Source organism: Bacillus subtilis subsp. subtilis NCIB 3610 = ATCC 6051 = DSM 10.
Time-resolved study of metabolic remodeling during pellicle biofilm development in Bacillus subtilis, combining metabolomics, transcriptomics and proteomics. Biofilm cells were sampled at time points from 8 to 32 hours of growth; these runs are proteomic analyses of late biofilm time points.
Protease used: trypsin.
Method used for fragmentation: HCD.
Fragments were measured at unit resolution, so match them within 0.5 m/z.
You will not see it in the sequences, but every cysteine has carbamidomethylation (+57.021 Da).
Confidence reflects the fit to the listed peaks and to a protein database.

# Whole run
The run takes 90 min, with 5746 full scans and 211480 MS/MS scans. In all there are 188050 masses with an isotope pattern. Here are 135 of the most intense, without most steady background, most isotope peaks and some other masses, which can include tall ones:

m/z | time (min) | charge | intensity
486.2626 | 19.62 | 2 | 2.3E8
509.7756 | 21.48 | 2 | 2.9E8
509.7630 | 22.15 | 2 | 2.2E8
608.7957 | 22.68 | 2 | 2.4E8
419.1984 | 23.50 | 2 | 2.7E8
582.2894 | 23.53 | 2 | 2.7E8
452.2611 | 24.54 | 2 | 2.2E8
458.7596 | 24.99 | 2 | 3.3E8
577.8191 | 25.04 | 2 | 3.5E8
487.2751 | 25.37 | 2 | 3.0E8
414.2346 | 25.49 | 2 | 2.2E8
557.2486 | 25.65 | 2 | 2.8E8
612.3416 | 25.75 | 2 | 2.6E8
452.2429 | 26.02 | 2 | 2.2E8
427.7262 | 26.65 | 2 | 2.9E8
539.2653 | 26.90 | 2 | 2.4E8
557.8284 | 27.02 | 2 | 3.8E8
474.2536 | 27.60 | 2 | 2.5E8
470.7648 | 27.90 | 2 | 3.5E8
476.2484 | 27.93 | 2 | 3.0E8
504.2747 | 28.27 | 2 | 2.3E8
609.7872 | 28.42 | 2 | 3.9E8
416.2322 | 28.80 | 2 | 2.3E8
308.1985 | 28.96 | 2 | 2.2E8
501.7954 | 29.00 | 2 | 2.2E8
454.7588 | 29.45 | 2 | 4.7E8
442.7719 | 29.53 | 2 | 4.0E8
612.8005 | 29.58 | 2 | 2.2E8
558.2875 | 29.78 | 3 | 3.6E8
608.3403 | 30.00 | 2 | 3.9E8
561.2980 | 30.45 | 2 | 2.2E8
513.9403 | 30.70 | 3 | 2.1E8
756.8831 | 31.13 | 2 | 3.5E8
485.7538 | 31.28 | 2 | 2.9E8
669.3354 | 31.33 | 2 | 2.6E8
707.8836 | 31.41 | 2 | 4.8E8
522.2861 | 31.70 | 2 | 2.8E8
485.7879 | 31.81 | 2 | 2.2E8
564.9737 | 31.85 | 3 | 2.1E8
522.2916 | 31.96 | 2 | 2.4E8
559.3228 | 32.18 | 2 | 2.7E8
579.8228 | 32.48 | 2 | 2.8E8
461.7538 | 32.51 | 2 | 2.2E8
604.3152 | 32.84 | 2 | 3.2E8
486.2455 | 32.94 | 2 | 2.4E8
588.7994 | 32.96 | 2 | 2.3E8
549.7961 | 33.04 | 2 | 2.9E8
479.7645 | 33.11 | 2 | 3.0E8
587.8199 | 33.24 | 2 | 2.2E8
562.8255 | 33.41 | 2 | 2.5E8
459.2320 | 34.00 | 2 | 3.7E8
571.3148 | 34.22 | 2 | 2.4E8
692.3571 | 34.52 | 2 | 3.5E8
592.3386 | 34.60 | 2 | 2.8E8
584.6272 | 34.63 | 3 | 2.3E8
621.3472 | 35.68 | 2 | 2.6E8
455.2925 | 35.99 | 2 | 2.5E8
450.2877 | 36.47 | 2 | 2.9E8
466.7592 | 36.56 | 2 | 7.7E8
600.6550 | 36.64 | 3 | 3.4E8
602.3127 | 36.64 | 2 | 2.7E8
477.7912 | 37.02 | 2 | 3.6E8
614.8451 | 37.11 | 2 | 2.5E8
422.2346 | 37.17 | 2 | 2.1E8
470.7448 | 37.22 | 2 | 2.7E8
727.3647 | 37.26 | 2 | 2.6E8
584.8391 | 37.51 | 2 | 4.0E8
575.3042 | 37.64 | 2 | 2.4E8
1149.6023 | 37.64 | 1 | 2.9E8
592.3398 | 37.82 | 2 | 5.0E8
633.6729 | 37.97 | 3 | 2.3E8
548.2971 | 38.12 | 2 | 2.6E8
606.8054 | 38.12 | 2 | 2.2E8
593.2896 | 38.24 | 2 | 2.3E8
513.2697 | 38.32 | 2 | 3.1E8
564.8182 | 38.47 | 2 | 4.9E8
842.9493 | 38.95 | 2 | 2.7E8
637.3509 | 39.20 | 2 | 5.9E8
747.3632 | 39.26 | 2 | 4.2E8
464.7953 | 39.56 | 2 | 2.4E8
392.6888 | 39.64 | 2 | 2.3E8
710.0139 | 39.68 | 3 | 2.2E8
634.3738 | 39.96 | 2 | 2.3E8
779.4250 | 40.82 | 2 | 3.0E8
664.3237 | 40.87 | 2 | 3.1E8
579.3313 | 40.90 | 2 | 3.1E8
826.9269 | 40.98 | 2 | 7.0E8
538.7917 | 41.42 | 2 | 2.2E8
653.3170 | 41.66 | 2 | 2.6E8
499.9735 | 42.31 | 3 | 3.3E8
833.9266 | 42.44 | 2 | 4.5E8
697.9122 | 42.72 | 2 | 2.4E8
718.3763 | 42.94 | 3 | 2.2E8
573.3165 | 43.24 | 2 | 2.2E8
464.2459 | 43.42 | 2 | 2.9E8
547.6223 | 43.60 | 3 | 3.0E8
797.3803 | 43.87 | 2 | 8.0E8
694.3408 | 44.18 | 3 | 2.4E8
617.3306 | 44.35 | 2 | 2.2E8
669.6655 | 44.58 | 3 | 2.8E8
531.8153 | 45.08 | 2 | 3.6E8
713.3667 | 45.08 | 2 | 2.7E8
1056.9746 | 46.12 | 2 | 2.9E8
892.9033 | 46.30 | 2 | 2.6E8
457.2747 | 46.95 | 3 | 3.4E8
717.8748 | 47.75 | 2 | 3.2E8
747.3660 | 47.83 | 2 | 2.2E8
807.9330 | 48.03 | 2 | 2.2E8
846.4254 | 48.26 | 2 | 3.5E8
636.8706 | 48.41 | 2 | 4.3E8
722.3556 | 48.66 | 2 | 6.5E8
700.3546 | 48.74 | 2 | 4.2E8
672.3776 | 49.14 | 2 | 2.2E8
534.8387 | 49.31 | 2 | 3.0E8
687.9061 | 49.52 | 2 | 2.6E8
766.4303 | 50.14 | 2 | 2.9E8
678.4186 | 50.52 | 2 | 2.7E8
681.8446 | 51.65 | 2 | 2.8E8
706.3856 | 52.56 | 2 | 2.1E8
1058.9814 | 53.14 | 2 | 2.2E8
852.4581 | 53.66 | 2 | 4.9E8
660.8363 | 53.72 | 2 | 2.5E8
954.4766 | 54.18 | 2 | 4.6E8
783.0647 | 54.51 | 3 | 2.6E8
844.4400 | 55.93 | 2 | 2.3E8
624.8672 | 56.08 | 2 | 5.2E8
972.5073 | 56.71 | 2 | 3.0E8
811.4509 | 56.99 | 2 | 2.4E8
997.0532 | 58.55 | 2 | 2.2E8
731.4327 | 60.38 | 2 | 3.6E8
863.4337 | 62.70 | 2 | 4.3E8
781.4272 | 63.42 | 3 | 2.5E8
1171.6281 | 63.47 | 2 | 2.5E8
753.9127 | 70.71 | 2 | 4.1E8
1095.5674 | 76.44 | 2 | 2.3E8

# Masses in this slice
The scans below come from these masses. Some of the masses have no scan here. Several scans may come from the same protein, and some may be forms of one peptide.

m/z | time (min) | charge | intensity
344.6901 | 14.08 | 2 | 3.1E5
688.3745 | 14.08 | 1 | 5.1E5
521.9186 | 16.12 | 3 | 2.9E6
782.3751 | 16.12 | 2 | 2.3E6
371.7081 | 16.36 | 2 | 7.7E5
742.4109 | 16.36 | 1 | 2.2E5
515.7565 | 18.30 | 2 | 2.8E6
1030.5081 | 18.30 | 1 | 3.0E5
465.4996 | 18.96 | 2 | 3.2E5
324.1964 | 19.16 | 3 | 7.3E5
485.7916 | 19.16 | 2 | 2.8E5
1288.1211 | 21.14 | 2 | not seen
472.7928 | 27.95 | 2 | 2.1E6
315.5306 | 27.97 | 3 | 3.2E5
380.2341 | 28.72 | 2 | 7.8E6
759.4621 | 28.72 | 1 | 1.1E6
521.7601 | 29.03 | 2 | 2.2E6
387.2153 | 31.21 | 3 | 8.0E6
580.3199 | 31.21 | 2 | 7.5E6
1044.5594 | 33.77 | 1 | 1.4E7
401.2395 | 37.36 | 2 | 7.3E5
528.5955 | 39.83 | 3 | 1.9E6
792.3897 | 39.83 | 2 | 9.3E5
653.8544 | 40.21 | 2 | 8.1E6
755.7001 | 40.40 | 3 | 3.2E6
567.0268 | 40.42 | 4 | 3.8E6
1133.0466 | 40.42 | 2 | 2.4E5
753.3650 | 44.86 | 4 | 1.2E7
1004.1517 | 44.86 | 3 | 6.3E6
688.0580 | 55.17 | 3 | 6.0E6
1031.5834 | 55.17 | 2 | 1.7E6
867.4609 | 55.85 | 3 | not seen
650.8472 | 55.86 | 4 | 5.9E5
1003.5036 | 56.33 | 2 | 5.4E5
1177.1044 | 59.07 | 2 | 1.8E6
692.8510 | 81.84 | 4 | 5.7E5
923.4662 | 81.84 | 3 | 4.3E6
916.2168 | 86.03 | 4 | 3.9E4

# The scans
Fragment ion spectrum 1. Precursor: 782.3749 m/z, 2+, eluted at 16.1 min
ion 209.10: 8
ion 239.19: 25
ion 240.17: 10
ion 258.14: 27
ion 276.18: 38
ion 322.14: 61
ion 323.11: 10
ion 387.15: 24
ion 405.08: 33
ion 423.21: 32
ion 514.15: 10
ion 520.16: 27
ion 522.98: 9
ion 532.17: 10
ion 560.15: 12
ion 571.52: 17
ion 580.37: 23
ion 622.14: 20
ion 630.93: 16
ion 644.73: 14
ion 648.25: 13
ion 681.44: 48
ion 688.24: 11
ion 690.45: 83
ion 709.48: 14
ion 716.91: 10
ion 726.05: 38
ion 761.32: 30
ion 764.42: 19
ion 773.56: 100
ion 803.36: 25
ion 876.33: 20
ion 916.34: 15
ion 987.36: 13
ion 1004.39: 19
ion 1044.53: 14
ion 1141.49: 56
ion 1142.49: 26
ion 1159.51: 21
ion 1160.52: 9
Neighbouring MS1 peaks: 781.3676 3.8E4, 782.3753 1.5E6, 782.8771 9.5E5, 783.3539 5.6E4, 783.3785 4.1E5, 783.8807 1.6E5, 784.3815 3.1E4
Peptide call: IAHTHQDLQDEEK
Posterior probability: 99%
Peak assignments: 258.14 = y2-H2O; 276.18 = y2; 322.14 = b3; 387.15 = y3-H2O; 405.08 = y3; 423.21 = b4; 520.16 = y4; 532.17 = a5; 560.15 = b5; 580.37 = b10++; 644.73 = b11++; 648.25 = y5; 681.44 = y11-H2O++; 688.24 = b6; 690.45 = y11++; 709.48 = b12++; 716.91 = y12-H2O++; 726.05 = y12++; 761.32 = y6; 773.56 = precursor-H2O++; 803.36 = b7; 876.33 = y7; 916.34 = b8; 987.36 = y8-NH3; 1004.39 = y8; 1044.53 = b9; 1141.49 = y9; 1159.51 = b10; 1160.52 = b10 isotope

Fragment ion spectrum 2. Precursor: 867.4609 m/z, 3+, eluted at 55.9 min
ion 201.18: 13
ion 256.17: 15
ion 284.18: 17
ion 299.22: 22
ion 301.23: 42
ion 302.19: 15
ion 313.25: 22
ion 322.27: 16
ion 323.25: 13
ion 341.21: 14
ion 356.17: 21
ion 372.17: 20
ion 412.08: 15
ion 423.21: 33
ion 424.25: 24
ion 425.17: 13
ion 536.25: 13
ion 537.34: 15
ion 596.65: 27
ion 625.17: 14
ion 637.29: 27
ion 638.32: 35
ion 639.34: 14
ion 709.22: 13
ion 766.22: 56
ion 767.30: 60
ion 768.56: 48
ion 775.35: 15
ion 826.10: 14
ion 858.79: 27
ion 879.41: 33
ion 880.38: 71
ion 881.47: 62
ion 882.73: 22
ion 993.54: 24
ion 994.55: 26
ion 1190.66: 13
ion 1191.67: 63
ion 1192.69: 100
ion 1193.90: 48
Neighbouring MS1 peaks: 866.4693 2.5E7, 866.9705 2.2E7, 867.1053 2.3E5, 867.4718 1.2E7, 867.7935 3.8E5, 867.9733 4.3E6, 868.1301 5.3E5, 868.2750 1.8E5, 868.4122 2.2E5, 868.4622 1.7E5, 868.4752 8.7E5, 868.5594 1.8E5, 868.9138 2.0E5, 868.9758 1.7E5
Peptide call: EVIFGIRPEDIHDELIVVESYK
Posterior probability: 60%
Peak assignments: 201.18 = a2; 313.25 = y5++; 625.17 = y5; 826.10 = b14++; 882.73 = b15++

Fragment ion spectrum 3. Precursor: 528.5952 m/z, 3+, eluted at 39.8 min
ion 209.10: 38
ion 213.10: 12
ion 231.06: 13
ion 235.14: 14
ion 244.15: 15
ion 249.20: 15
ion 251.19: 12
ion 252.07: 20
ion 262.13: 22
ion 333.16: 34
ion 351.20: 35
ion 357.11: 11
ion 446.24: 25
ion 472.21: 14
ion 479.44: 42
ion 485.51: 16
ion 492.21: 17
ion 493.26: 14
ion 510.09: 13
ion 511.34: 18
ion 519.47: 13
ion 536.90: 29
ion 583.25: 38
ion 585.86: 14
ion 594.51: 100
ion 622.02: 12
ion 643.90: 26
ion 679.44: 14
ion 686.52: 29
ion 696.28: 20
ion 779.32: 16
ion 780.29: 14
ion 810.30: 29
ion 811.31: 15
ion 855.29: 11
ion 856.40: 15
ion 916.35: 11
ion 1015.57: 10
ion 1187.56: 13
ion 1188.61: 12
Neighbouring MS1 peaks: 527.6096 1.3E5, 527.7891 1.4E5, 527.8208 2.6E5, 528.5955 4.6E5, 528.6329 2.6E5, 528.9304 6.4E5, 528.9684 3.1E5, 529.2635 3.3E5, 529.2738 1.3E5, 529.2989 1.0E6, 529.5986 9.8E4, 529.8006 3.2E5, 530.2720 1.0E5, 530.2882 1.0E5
Peptide call: EPAVDDFNLHIADK
Posterior probability: 99%
Peak assignments: 209.10 = b2-H2O; 244.15 = y2-H2O; 262.13 = y2; 333.16 = y3; 446.24 = y4; 479.44 = y8++; 492.21 = b9-H2O++; 536.90 = y9++; 583.25 = y5; 594.51 = y10++; 643.90 = y11++; 679.44 = y12++; 696.28 = y6; 810.30 = y7; 811.31 = y7 isotope; 1187.56 = y10; 1188.61 = y10 isotope

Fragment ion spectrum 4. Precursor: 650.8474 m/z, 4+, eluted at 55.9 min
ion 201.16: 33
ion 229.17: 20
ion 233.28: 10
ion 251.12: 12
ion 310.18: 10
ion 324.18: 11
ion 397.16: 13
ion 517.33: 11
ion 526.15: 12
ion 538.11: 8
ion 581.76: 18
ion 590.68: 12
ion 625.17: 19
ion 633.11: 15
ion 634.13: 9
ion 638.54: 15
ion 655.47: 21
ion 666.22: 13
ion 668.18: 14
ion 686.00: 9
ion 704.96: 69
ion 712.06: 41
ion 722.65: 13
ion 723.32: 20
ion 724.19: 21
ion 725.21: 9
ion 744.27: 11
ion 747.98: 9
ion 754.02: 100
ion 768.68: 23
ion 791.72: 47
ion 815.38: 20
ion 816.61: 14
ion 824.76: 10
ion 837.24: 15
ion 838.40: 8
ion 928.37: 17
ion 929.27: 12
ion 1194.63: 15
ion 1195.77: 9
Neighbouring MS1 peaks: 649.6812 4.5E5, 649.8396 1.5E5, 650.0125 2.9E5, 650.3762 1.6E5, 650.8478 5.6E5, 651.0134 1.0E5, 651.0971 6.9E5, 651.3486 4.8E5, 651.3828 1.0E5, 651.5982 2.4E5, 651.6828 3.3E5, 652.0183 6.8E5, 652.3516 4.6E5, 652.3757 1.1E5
Peptide call: EVIFGIRPEDIHDELIVVESYK
Posterior probability: 99%
Peak assignments: 201.16 = a2; 229.17 = b2; 310.18 = y2; 324.18 = b3-H2O; 397.16 = y3; 526.15 = y4; 625.17 = y5; 666.22 = y11++; 686.00 = y17+++; 704.96 = y18+++; 723.32 = y12++; 724.19 = y6; 725.21 = y6 isotope; 754.02 = y19+++; 791.72 = y20+++; 815.38 = b7; 837.24 = y7; 838.40 = y7 isotope; 1194.63 = y10; 1195.77 = y10 isotope

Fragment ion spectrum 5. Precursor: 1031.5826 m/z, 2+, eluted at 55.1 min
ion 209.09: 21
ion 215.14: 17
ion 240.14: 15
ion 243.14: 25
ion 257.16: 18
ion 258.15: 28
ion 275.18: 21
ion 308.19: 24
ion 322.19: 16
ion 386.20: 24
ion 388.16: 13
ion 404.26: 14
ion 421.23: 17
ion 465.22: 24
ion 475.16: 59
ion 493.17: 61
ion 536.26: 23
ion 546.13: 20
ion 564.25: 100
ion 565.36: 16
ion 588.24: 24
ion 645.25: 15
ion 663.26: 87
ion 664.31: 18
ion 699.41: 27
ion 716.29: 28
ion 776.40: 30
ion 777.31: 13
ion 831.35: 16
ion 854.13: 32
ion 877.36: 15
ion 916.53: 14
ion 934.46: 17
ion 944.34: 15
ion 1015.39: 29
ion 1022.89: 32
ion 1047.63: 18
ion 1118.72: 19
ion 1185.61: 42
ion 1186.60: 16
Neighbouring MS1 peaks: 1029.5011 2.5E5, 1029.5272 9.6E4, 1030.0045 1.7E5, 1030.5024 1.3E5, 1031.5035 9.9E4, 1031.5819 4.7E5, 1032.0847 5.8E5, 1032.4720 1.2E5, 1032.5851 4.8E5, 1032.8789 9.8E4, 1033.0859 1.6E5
Peptide call: EIIHAVLTGLALDQLAEQK
Posterior probability: 99%
Peak assignments: 215.14 = a2; 243.14 = b2; 257.16 = y2-H2O; 258.15 = y2-NH3; 275.18 = y2; 386.20 = y3-H2O; 404.26 = y3; 465.22 = a4; 475.16 = y4; 493.17 = b4; 536.26 = a5; 564.25 = b5; 565.36 = b5 isotope; 588.24 = y5; 645.25 = b6-H2O; 663.26 = b6; 664.31 = b6 isotope; 716.29 = y6; 776.40 = b7; 777.31 = b7 isotope; 831.35 = y7; 854.13 = y16++; 877.36 = b8; 916.53 = b9-H2O; 934.46 = b9; 944.34 = y8; 1015.39 = y9; 1022.89 = precursor-H2O++; 1047.63 = b10; 1118.72 = b11; 1185.61 = y11; 1186.60 = y11 isotope

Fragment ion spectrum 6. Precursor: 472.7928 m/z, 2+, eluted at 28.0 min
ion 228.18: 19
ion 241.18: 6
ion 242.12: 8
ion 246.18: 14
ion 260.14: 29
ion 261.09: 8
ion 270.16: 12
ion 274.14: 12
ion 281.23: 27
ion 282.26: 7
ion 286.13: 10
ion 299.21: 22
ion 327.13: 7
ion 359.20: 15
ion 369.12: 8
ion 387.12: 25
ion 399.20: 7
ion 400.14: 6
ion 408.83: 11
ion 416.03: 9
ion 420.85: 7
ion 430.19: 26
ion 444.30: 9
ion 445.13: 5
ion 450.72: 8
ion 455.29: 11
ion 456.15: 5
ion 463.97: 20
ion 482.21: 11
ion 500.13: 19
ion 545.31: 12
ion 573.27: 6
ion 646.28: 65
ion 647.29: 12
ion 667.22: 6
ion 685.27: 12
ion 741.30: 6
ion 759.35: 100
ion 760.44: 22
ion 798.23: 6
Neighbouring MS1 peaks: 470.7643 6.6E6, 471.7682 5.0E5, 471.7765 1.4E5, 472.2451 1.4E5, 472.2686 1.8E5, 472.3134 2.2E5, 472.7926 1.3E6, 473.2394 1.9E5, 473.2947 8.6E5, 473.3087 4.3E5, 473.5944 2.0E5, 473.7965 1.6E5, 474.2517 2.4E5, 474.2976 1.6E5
Peptide call: GKLTDGLIK
Posterior probability: 99%
Peak assignments: 242.12 = y2-H2O; 260.14 = y2; 299.21 = b3; 430.19 = y4; 444.30 = y8++; 463.97 = precursor-H2O++; 545.31 = y5; 646.28 = y6; 647.29 = y6 isotope; 667.22 = b7-H2O; 685.27 = b7; 741.30 = y7-H2O; 759.35 = y7; 760.44 = y7 isotope

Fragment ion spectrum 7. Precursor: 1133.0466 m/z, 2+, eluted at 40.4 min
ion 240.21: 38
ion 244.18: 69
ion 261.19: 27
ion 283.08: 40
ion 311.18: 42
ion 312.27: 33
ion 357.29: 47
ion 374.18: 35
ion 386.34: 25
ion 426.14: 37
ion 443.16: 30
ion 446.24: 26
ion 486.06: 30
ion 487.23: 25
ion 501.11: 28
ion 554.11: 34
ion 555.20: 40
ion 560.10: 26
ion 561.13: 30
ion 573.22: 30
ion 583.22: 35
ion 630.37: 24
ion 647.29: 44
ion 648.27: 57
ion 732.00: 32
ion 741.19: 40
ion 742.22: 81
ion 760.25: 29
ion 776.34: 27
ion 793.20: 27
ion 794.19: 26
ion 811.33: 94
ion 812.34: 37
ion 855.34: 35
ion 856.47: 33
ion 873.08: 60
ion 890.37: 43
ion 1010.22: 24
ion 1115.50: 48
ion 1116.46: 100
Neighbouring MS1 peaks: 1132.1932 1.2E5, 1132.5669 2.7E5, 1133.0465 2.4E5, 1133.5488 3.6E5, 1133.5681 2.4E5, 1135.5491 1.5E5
Peptide call: FYDQKEPAVDDFNLHIADK
Posterior probability: 90%
Peak assignments: 283.08 = a2; 311.18 = b2; 426.14 = b3; 446.24 = y4; 554.11 = b4; 583.22 = y5; 793.20 = b6-H2O; 811.33 = b6; 812.34 = b6 isotope; 890.37 = b7-H2O

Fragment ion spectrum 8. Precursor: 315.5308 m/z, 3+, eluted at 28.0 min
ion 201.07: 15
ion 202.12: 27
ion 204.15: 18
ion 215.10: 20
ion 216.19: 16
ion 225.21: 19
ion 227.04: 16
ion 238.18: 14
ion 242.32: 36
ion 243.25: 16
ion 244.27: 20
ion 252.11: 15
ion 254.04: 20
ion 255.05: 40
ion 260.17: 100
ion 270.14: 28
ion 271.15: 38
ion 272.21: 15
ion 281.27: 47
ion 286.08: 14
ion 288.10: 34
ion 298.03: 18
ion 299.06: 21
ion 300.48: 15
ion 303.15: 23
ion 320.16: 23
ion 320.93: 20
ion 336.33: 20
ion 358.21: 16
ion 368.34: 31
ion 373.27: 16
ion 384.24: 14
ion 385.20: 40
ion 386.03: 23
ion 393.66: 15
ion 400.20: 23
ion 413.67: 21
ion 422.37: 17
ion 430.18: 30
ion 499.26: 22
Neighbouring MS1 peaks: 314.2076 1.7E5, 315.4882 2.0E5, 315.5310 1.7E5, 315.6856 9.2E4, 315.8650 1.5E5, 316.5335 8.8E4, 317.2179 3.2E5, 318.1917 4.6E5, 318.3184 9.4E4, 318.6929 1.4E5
Same neutral mass as scan 6, at another charge and at about the same time. The peaks in common include scan 6's b3, y2 and y4.
Peptide call: GKLTDGLIK
Posterior probability: 95%
Peak assignments: 260.17 = y2; 271.15 = a3; 299.06 = b3; 373.27 = y3; 400.20 = b4; 430.18 = y4

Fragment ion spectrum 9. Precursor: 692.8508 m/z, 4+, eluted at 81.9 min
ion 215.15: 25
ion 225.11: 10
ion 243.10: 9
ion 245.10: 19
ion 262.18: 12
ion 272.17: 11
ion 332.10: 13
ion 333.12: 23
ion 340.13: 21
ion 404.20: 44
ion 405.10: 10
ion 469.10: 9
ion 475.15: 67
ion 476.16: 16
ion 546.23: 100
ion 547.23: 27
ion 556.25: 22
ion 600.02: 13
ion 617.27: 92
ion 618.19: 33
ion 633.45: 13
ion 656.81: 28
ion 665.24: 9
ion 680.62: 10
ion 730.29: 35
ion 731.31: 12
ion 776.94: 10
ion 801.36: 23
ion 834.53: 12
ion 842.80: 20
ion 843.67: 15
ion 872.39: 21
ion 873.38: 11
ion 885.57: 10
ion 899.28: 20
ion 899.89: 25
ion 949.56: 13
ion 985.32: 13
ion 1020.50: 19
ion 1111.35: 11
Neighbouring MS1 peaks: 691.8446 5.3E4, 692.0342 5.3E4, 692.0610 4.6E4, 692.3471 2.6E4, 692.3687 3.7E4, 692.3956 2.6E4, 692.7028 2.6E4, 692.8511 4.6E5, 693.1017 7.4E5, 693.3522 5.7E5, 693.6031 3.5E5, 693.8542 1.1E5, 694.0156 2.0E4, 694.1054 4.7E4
Peptide call: ELDESPDGIHTFLDDIVAALAAAAASR
Posterior probability: 99%
Peak assignments: 215.15 = a2; 225.11 = b2-H2O; 243.10 = b2; 245.10 = y2-NH3; 262.18 = y2; 333.12 = y3; 340.13 = b3-H2O; 404.20 = y4; 405.10 = y4 isotope; 469.10 = b4-H2O; 475.15 = y5; 476.16 = y5 isotope; 546.23 = y6; 556.25 = b5-H2O; 617.27 = y7; 618.19 = y7 isotope; 730.29 = y8; 731.31 = y8 isotope; 801.36 = y9; 842.80 = b15++ or y25+++; 872.39 = y10; 873.38 = y10 isotope; 899.89 = b16++

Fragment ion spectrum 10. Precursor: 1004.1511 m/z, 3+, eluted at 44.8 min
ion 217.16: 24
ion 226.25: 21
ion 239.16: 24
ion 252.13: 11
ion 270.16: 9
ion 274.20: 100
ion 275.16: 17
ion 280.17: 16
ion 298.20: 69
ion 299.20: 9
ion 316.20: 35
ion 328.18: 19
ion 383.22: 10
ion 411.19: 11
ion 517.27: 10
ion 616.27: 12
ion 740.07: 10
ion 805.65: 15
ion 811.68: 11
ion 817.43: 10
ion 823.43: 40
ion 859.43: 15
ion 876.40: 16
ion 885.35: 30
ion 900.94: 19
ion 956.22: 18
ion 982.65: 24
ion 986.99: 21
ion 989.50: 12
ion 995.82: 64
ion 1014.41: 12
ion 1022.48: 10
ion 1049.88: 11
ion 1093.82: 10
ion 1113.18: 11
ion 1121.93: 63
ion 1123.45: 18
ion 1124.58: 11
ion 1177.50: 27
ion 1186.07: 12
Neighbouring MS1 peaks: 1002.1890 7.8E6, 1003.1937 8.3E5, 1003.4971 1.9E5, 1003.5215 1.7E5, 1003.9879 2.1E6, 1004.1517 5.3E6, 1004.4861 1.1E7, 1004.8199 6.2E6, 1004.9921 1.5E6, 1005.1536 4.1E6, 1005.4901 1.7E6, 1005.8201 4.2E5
Peptide call: ESVLDPQGSAVQHALHSMTYNEVQDVR
Posterior probability: 90%
Peak assignments: 217.16 = b2; 274.20 = y2; 298.20 = b3-H2O; 316.20 = b3; 411.19 = b4-H2O; 517.27 = y4; 616.27 = y5; 740.07 = y12++; 859.43 = y7; 885.35 = a9; 1014.41 = y17++; 1022.48 = y8; 1049.88 = y18++; 1121.93 = y20++; 1123.45 = y9; 1124.58 = y9 isotope

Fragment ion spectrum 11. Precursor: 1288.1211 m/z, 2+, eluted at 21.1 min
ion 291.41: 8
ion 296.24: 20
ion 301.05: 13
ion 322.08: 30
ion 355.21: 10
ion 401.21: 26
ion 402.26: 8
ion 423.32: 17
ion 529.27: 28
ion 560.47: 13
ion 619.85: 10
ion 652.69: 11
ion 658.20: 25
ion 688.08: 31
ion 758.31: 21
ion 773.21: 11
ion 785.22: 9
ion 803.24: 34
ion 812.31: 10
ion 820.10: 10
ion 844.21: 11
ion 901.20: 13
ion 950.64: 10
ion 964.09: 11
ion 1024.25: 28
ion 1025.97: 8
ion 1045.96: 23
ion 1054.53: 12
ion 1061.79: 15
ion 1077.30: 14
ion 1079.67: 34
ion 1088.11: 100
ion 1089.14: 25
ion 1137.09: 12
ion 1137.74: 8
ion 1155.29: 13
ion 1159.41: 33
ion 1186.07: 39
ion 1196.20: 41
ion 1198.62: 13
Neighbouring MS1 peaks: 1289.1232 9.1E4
Relative to scan 1, the neutral mass is about 1011.49 Da heavier. Shared peaks include scan 1's b3, b4, b6, b7 and b10. Moved by the same mass, divided by the ion's charge: scan 1's y11++ to 1196.20 (y20++ here).
Peptide call: IAHTHQDLQDEEKEQDEKPVVS
Posterior probability: 99%
Peak assignments: 322.08 = b3; 401.21 = y4; 402.26 = y4 isotope; 423.32 = b4; 529.27 = y5; 658.20 = y6; 688.08 = b6; 773.21 = y7; 785.22 = b7-H2O; 803.24 = b7; 901.20 = y8; 1088.11 = b18++; 1159.41 = b10; 1186.07 = b20++; 1196.20 = y20++

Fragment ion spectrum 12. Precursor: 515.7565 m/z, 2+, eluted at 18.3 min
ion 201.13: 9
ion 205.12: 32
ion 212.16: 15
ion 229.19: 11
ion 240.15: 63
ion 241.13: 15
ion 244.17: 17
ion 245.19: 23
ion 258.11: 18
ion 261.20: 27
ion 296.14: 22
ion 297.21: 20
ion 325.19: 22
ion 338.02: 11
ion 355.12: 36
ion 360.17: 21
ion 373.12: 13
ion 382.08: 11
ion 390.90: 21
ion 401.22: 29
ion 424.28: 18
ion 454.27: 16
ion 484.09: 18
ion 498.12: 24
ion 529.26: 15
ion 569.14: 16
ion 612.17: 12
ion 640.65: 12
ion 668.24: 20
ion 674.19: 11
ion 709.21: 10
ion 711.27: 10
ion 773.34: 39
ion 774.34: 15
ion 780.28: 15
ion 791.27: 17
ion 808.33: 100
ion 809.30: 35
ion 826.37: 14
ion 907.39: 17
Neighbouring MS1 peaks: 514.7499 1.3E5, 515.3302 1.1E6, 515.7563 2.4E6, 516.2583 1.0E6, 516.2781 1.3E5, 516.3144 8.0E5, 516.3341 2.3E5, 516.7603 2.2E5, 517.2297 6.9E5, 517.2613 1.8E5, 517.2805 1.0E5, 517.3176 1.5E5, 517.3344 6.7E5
Compared with scan 11, this peptide measures about 1544.73 Da lighter. Shared peaks include scan 11's y4, y5 and y7.
Peptide call: EQDEKPVVS
Posterior probability: 99%
Peak assignments: 205.12 = y2; 240.15 = b2-H2O; 258.11 = b2; 355.12 = b3-H2O; 373.12 = b3; 401.22 = y4; 484.09 = b4-H2O; 529.26 = y5; 612.17 = b5-H2O; 709.21 = b6-H2O; 773.34 = y7; 774.34 = y7 isotope; 808.33 = b7-H2O; 809.30 = b7-H2O isotope; 826.37 = b7; 907.39 = b8-H2O

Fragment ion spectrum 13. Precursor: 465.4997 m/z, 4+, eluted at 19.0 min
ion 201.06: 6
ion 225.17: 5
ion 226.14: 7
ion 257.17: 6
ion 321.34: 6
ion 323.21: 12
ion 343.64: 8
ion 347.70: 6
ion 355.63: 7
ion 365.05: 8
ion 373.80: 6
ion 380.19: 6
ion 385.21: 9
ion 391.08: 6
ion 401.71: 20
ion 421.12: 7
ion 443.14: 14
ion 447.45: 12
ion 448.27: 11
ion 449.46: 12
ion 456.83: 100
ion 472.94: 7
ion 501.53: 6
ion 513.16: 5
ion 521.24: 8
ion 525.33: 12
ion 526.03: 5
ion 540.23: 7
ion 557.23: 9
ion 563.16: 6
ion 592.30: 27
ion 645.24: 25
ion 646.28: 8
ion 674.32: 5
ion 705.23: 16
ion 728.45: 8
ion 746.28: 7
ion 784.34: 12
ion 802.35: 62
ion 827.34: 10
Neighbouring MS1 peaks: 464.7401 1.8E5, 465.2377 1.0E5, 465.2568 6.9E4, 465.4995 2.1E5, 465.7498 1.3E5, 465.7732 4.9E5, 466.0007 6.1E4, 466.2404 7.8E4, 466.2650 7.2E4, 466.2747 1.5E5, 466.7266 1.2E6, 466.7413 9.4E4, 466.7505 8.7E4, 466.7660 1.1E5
Peptide call: no peptide assigned

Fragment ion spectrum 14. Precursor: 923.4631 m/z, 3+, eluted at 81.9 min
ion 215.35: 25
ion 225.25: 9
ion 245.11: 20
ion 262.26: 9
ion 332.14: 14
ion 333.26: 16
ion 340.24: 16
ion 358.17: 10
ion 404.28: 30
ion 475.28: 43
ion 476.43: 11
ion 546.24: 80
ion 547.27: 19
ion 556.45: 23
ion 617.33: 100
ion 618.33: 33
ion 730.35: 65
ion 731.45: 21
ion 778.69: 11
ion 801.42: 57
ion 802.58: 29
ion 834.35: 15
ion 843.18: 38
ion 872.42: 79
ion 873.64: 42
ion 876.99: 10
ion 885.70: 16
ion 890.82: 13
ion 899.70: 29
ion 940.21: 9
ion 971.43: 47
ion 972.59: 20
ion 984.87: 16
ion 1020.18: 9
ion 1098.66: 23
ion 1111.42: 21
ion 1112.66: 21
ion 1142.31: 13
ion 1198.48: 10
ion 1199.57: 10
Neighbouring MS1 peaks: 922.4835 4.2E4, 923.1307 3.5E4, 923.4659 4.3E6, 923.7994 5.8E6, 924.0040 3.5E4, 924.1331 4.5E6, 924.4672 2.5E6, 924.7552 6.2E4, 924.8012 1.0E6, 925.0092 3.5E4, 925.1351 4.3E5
Same neutral mass as scan 9, at another charge and at about the same time. Shared peaks include that scan's y3, y4, y5, y6, y7, y8, y9 and y10.
Peptide call: ELDESPDGIHTFLDDIVAALAAAAASR
Posterior probability: 99%
Peak assignments: 245.11 = y2-NH3; 333.26 = y3; 358.17 = b3; 404.28 = y4; 475.28 = y5; 476.43 = y5 isotope; 546.24 = y6; 617.33 = y7; 618.33 = y7 isotope; 730.35 = y8; 731.45 = y8 isotope; 801.42 = y9; 802.58 = y9 isotope; 834.35 = b15-H2O++ or b15-NH3++; 843.18 = b15++ or b8; 872.42 = y10; 890.82 = b16-H2O++ or b16-NH3++; 899.70 = b16++; 971.43 = y11; 972.59 = y11 isotope; 984.87 = b18++; 1020.18 = b19++; 1199.57 = y13

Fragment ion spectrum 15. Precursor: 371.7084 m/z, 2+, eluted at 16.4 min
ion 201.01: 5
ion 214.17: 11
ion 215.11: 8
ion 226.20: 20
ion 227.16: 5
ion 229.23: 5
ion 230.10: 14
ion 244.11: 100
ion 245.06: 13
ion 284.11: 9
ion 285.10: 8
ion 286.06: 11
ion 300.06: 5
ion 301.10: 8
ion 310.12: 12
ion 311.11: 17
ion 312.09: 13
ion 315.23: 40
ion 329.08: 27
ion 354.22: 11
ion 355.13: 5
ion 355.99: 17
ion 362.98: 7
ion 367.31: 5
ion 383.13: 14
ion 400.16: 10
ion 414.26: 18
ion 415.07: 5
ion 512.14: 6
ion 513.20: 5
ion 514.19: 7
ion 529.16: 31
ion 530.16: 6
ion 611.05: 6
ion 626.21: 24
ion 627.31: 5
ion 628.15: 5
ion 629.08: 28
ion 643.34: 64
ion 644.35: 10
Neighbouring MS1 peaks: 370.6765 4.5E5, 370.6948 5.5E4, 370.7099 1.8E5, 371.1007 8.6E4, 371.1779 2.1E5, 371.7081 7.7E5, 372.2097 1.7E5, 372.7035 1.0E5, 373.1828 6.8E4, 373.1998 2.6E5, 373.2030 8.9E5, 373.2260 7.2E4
Peptide call: VNDVAPK
Posterior probability: 99%
Peak assignments: 214.17 = b2; 226.20 = y2-H2O; 244.11 = y2; 301.10 = a3; 311.11 = b3-H2O; 315.23 = y3; 329.08 = b3; 414.26 = y4; 415.07 = y4 isotope; 529.16 = y5; 530.16 = y5 isotope; 643.34 = y6; 644.35 = y6 isotope

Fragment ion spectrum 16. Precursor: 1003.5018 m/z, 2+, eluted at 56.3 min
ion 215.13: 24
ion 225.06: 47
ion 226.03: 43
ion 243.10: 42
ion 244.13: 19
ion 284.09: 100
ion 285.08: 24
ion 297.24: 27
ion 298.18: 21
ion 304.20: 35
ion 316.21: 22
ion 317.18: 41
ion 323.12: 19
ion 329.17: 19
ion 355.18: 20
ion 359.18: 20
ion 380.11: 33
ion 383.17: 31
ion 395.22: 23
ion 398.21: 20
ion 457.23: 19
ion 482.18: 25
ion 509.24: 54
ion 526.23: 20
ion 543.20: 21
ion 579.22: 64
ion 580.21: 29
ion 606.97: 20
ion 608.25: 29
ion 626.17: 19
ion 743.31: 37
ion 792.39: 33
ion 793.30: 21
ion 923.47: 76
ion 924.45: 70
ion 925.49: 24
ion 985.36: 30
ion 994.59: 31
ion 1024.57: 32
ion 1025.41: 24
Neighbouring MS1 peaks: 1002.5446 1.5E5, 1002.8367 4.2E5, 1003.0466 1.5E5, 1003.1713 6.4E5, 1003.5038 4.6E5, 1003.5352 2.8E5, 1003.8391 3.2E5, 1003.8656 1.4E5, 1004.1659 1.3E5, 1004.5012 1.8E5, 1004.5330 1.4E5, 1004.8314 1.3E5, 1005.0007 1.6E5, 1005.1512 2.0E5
Peptide call: no peptide assigned

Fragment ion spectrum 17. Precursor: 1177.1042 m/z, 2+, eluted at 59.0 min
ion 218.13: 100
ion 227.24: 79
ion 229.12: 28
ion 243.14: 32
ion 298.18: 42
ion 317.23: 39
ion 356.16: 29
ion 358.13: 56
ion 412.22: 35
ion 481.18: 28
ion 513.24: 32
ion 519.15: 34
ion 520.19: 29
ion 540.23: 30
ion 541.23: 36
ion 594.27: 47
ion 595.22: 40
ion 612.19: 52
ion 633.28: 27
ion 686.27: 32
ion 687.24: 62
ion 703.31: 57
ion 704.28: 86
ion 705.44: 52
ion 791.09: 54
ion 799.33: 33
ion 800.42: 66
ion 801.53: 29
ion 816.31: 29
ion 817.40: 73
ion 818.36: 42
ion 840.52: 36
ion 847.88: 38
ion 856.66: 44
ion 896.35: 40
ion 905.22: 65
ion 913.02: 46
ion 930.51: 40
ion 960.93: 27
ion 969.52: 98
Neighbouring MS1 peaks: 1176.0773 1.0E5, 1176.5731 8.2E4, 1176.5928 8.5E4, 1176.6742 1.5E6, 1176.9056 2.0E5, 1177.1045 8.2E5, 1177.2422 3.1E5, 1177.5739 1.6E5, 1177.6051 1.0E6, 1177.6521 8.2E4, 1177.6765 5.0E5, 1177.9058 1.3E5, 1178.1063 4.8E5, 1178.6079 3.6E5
Peptide call: LLANTVIEDYRYEVEEVVAQ
Posterior probability: 99%
Peak assignments: 218.13 = y2; 227.24 = b2; 298.18 = b3; 317.23 = y3; 412.22 = b4; 513.24 = b5; 960.93 = b16-NH3++ or b16-H2O++; 969.52 = b9

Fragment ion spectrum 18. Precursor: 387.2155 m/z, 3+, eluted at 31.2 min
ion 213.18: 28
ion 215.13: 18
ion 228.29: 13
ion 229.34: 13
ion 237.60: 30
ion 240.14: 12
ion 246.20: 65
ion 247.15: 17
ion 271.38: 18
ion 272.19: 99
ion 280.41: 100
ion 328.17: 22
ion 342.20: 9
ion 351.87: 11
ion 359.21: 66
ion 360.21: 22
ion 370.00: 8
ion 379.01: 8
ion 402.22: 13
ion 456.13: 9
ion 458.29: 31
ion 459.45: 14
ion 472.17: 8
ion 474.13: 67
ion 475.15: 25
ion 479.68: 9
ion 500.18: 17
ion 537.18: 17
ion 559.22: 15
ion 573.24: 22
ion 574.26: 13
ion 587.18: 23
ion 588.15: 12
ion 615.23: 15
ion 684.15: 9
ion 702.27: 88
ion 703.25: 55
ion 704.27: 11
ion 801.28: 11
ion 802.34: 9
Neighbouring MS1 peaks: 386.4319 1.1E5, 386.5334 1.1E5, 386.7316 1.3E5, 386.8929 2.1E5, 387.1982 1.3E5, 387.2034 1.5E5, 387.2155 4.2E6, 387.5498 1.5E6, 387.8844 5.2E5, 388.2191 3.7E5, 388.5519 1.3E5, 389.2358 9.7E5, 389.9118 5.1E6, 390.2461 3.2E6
Peptide call: SDRDLDVLVK
Posterior probability: 99%
Peak assignments: 237.60 = b4++; 246.20 = y2; 342.20 = y3-NH3; 351.87 = b6++; 359.21 = y3; 360.21 = y3 isotope; 456.13 = b4-H2O; 458.29 = y4; 474.13 = b4; 475.15 = b4 isotope; 573.24 = y5; 587.18 = b5; 702.27 = b6; 801.28 = b7 or y7

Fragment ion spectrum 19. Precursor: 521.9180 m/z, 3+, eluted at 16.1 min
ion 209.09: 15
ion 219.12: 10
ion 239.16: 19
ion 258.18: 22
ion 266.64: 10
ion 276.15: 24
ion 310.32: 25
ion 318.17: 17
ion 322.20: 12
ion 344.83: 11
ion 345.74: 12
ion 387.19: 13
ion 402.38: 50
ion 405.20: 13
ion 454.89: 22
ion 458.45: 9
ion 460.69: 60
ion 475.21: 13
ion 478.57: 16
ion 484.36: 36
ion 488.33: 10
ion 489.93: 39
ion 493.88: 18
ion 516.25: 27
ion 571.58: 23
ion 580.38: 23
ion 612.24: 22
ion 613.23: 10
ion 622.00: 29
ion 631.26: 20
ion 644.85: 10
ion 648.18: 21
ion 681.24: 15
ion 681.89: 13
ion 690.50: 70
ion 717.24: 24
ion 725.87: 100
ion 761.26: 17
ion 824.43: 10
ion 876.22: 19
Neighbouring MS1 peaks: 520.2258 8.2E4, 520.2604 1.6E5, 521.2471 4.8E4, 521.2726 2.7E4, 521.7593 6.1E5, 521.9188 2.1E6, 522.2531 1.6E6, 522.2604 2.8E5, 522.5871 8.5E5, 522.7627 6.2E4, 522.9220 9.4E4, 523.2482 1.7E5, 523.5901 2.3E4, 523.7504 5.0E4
The same neutral mass as scan 1, at another charge and at about the same time. Shared peaks include that scan's b11++, y2, y3, y5, y6, y7, y11++ and y12++.
Peptide call: IAHTHQDLQDEEK
Posterior probability: 99%
Peak assignments: 276.15 = y2; 322.20 = b3; 344.83 = b6++; 387.19 = y3-H2O or b10+++; 402.38 = b7++; 405.20 = y3; 460.69 = y11+++; 484.36 = y12+++; 580.38 = b10++; 622.00 = y10++; 631.26 = y5-NH3; 644.85 = b11++; 648.18 = y5; 690.50 = y11++; 725.87 = y12++; 761.26 = y6; 876.22 = y7

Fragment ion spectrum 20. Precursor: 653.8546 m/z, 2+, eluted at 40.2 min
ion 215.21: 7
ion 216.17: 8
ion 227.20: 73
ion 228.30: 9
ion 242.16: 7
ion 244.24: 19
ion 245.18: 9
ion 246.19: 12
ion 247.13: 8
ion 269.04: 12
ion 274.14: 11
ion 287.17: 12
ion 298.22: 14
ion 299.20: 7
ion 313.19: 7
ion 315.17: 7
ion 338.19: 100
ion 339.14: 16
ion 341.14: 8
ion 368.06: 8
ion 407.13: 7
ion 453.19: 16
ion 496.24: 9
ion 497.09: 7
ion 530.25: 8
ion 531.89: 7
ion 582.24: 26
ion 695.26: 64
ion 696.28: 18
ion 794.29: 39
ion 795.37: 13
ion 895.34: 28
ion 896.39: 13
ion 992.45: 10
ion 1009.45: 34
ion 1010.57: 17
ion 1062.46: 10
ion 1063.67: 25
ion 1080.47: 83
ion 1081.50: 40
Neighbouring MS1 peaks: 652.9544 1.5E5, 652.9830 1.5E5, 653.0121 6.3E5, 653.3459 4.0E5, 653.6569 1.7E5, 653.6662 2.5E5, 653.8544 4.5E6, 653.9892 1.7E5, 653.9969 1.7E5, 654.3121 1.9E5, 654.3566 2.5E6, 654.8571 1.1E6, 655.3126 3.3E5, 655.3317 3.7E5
Peptide call: LLANTVIEDYR
Posterior probability: 99%
Peak assignments: 227.20 = b2; 298.22 = b3; 338.19 = y2; 453.19 = y3; 496.24 = b5-NH3; 531.89 = y9-H2O++; 582.24 = y4; 695.26 = y5; 696.28 = y5 isotope; 794.29 = y6; 795.37 = y6 isotope; 895.34 = y7; 896.39 = y7 isotope; 992.45 = y8-NH3; 1009.45 = y8; 1010.57 = y8 isotope; 1062.46 = y9-H2O; 1080.47 = y9; 1081.50 = y9 isotope

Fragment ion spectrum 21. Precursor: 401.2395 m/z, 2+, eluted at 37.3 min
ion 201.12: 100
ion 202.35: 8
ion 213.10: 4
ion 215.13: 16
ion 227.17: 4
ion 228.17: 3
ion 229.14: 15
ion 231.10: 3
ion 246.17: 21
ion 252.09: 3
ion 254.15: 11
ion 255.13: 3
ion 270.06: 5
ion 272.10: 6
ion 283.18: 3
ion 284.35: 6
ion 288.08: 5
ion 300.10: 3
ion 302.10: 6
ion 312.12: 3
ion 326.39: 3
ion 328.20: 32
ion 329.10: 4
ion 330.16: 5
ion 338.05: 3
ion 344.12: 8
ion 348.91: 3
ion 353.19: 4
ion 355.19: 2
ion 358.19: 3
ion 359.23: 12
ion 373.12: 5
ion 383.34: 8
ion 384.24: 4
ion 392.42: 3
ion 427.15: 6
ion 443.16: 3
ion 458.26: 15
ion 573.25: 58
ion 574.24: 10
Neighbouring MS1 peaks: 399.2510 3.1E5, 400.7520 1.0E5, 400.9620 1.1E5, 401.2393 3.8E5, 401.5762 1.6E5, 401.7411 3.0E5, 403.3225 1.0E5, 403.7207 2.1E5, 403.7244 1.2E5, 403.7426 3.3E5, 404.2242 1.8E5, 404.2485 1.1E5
Against scan 18, this peptide measures about 358.16 Da lighter. The peaks in common include scan 18's y2, y3, y4 and y5. Shifted by that mass: scan 18's b5 to 229.14 (b2 here), b6 to 344.12 (b3 here).
Peptide call: DLDVLVK
Posterior probability: 95%
Peak assignments: 201.12 = a2; 229.14 = b2; 246.17 = y2; 344.12 = b3; 359.23 = y3; 443.16 = b4; 458.26 = y4; 573.25 = y5; 574.24 = y5 isotope

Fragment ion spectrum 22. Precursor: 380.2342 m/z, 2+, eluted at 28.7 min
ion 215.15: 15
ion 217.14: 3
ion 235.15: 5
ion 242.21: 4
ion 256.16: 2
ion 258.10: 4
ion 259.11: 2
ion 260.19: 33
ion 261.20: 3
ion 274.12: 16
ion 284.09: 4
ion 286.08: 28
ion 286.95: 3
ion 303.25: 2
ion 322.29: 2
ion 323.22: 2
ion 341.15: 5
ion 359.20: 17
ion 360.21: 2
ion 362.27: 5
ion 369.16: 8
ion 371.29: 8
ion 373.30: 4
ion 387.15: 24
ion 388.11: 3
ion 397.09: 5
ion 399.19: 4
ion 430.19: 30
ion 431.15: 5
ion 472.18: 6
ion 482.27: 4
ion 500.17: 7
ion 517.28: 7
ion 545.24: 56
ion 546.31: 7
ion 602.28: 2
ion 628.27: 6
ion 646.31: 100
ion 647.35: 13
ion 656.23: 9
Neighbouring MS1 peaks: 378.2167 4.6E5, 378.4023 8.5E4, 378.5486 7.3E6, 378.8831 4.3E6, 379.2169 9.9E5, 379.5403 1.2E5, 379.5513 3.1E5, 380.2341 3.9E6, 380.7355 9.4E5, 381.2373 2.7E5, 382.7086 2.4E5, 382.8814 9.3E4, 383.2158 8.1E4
Compared with scan 8, the neutral mass is about 185.12 Da lighter. Recurring here: that scan's y2, y3 and y4. Moved by the same mass: scan 8's b4 to 215.15 (b2 here).
Peptide call: LTDGLIK
Posterior probability: 99%
Peak assignments: 215.15 = b2; 242.21 = y2-H2O; 260.19 = y2; 369.16 = b4-H2O; 373.30 = y3; 387.15 = b4; 388.11 = b4 isotope; 430.19 = y4; 431.15 = y4 isotope; 472.18 = a5; 482.27 = b5-H2O; 500.17 = b5; 545.24 = y5; 546.31 = y5 isotope; 628.27 = y6-H2O; 646.31 = y6; 647.35 = y6 isotope

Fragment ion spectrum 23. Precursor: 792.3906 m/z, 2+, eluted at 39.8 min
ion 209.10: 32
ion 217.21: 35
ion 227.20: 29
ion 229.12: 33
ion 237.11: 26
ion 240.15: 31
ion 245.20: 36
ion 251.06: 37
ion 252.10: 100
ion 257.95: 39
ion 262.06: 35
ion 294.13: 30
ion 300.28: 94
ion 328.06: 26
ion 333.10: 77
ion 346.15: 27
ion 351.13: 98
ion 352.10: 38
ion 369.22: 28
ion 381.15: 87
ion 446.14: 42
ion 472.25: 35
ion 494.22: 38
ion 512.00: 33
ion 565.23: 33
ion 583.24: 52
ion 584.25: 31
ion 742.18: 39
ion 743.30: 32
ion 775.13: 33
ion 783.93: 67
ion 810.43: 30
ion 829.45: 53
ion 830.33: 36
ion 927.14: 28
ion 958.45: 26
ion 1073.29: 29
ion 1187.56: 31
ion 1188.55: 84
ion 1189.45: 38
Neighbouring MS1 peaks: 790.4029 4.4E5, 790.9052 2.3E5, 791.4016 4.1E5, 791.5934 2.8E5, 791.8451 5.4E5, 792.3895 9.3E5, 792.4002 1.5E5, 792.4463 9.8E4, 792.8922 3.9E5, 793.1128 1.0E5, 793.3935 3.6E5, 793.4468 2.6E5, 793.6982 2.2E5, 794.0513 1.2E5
Same neutral mass as scan 3, at another charge and at about the same time. Shared peaks include that scan's y2, y3, y4, y5, y7 and y10.
Peptide call: EPAVDDFNLHIADK
Posterior probability: 99%
Peak assignments: 209.10 = b2-H2O; 227.20 = b2; 262.06 = y2; 333.10 = y3; 369.22 = a4; 446.14 = y4; 494.22 = b5-H2O; 583.24 = y5; 810.43 = y7; 1187.56 = y10

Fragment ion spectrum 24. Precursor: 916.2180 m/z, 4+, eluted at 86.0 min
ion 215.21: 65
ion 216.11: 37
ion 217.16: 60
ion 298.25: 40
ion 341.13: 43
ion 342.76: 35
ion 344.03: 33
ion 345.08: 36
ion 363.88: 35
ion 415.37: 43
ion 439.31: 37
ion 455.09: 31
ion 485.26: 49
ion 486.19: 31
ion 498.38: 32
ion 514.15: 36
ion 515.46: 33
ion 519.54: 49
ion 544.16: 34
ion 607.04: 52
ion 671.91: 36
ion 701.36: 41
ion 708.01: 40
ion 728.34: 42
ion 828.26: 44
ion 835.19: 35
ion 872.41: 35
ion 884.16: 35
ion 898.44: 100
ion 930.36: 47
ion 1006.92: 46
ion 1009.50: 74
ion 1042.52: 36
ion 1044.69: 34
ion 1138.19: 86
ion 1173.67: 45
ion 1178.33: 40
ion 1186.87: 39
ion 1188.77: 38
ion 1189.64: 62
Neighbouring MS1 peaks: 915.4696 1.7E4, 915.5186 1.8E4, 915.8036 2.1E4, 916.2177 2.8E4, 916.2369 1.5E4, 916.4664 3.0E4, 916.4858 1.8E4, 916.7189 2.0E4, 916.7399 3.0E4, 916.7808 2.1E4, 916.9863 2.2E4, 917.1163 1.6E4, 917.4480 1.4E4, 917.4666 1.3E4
Peptide call: not identified

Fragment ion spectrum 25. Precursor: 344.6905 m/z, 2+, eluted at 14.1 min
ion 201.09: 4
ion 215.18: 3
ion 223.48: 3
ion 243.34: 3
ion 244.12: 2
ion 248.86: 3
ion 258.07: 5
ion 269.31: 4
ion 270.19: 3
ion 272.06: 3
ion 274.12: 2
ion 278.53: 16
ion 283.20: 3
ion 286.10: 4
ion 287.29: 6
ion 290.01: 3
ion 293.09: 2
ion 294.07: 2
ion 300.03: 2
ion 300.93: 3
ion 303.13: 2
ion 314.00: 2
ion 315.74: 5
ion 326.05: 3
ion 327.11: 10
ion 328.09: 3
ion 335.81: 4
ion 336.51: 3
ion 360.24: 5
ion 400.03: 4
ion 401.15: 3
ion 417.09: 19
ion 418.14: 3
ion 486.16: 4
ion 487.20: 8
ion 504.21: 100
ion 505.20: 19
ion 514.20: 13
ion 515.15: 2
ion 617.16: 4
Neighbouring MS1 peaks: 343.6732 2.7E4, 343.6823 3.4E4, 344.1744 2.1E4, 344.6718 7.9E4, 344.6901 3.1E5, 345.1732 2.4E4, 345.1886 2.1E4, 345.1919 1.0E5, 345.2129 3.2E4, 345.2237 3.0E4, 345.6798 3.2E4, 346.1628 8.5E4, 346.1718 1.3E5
Peptide call: ALSGGQR
Posterior probability: 98%
Peak assignments: 272.06 = b3; 286.10 = y2-NH3; 303.13 = y2; 360.24 = y3; 417.09 = y4; 418.14 = y4 isotope; 487.20 = y5-NH3; 504.21 = y5; 505.20 = y5 isotope; 514.20 = b6; 515.15 = b6 isotope

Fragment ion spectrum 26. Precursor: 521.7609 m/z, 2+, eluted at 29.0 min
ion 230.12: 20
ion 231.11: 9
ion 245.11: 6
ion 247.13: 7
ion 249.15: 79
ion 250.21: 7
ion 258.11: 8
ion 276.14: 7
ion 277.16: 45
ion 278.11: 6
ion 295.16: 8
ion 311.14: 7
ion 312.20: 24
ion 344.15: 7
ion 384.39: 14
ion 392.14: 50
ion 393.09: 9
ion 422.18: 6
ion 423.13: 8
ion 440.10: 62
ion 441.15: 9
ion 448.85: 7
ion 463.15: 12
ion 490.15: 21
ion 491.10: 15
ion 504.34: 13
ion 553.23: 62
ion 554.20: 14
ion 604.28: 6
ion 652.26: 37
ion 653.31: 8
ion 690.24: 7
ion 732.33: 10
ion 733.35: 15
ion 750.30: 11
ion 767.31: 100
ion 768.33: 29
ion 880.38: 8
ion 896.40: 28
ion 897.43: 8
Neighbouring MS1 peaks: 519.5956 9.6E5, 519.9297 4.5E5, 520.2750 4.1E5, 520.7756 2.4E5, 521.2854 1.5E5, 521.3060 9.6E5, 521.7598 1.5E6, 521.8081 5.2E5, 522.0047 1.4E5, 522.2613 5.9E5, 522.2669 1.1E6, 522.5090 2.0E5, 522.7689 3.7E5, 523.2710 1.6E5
Peptide call: YM[+15.9949]ELTIEK
Posterior probability: 99%
Peak assignments: 258.11 = y2-H2O; 276.14 = y2; 311.14 = b2; 422.18 = b3-H2O; 423.13 = b3-NH3; 440.10 = b3; 441.15 = b3 isotope; 490.15 = y4; 553.23 = b4; 554.20 = b4 isotope; 732.33 = y6; 767.31 = b6; 768.33 = b6 isotope; 896.40 = b7; 897.43 = b7 isotope

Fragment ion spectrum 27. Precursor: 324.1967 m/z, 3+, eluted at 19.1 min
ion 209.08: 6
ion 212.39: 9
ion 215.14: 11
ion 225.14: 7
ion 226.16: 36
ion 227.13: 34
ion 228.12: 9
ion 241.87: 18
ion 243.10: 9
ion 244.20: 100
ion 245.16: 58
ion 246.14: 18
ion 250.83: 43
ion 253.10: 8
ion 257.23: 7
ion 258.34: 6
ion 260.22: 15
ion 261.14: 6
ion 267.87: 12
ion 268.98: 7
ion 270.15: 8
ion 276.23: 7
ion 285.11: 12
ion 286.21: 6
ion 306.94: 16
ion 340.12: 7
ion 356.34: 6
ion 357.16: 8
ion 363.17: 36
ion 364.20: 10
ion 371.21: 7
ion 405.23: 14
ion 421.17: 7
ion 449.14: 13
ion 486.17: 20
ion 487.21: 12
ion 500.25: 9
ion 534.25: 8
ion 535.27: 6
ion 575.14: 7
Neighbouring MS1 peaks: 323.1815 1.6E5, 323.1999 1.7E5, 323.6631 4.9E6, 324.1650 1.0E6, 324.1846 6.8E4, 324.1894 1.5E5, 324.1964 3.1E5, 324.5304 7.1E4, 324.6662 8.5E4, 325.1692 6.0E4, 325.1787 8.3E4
Peptide call: KMPKPEIK
Posterior probability: 90%
Peak assignments: 260.22 = y2 or b2; 340.12 = b3-NH3; 357.16 = b3; 371.21 = y3-H2O; 486.17 = y4

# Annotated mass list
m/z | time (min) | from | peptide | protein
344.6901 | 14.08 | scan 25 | ALSGGQR | msmX (or a close relative)
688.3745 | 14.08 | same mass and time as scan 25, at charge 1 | ALSGGQR | msmX (or a close relative)
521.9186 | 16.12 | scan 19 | IAHTHQDLQDEEK | ypjQ
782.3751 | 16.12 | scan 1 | IAHTHQDLQDEEK | ypjQ
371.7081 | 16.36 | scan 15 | VNDVAPK | msmX
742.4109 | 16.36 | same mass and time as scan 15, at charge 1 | VNDVAPK | msmX
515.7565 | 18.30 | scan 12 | EQDEKPVVS | ypjQ
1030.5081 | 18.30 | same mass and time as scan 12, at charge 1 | EQDEKPVVS | ypjQ
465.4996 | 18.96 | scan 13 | not assigned | -
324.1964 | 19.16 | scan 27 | KMPKPEIK | msmX
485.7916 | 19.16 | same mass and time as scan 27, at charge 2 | KMPKPEIK | msmX
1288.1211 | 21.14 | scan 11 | IAHTHQDLQDEEKEQDEKPVVS | ypjQ
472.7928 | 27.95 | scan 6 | GKLTDGLIK | msmX
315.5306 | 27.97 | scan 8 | GKLTDGLIK | msmX
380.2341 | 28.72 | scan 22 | LTDGLIK | msmX
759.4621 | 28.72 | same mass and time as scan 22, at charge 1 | LTDGLIK | msmX
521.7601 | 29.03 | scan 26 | YM[+15.9949]ELTIEK | purS
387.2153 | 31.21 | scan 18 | SDRDLDVLVK | purS
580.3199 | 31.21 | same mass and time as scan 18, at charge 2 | SDRDLDVLVK | purS
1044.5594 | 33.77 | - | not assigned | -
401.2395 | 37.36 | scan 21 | DLDVLVK | purS
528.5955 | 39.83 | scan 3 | EPAVDDFNLHIADK | msmX
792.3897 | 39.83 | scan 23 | EPAVDDFNLHIADK | msmX
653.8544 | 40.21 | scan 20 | LLANTVIEDYR | purS
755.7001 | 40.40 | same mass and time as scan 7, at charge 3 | FYDQKEPAVDDFNLHIADK | msmX
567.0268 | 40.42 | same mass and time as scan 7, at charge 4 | FYDQKEPAVDDFNLHIADK | msmX
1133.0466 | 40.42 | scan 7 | FYDQKEPAVDDFNLHIADK | msmX
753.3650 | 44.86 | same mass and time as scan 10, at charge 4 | ESVLDPQGSAVQHALHSMTYNEVQDVR | purS
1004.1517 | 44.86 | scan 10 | ESVLDPQGSAVQHALHSMTYNEVQDVR | purS
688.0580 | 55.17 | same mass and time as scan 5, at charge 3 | EIIHAVLTGLALDQLAEQK | ypjQ
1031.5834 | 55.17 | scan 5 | EIIHAVLTGLALDQLAEQK | ypjQ
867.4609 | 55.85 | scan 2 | EVIFGIRPEDIHDELIVVESYK (uncertain) | msmX, if the peptide is right
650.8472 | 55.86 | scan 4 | EVIFGIRPEDIHDELIVVESYK | msmX
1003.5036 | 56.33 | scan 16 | not assigned | -
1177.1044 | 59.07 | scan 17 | LLANTVIEDYRYEVEEVVAQ | purS
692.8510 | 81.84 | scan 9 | ELDESPDGIHTFLDDIVAALAAAAASR | ypjQ
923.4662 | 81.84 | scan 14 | ELDESPDGIHTFLDDIVAALAAAAASR | ypjQ
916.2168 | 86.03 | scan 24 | not assigned | -

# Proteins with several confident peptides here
- Scans 1, 5, 9, 11, 12, 14 and 19: 5 peptides of Uncharacterized protein YpjQ (ypjQ, P54173). These scans cover residues 59-77 and 129-177 of its 177 residues.
- Scans 3, 4, 6, 7, 8, 15, 22, 23, 25 and 27: 8 peptides of Oligosaccharides import ATP-binding protein MsmX (msmX, P94360). These scans cover residues 12-30, 68-74, 105-112, 134-140, 245-253 and 278-299 of its 365 residues. 1 of the peptides could also come from a close relative. Scan 2 may belong here too.
- Scans 10, 17, 18, 20, 21 and 26: 6 peptides of Phosphoribosylformylglycinamidine synthase subunit PurS (purS, P12049). These scans cover residues 12-38, 42-59 and 65-84 of its 84 residues.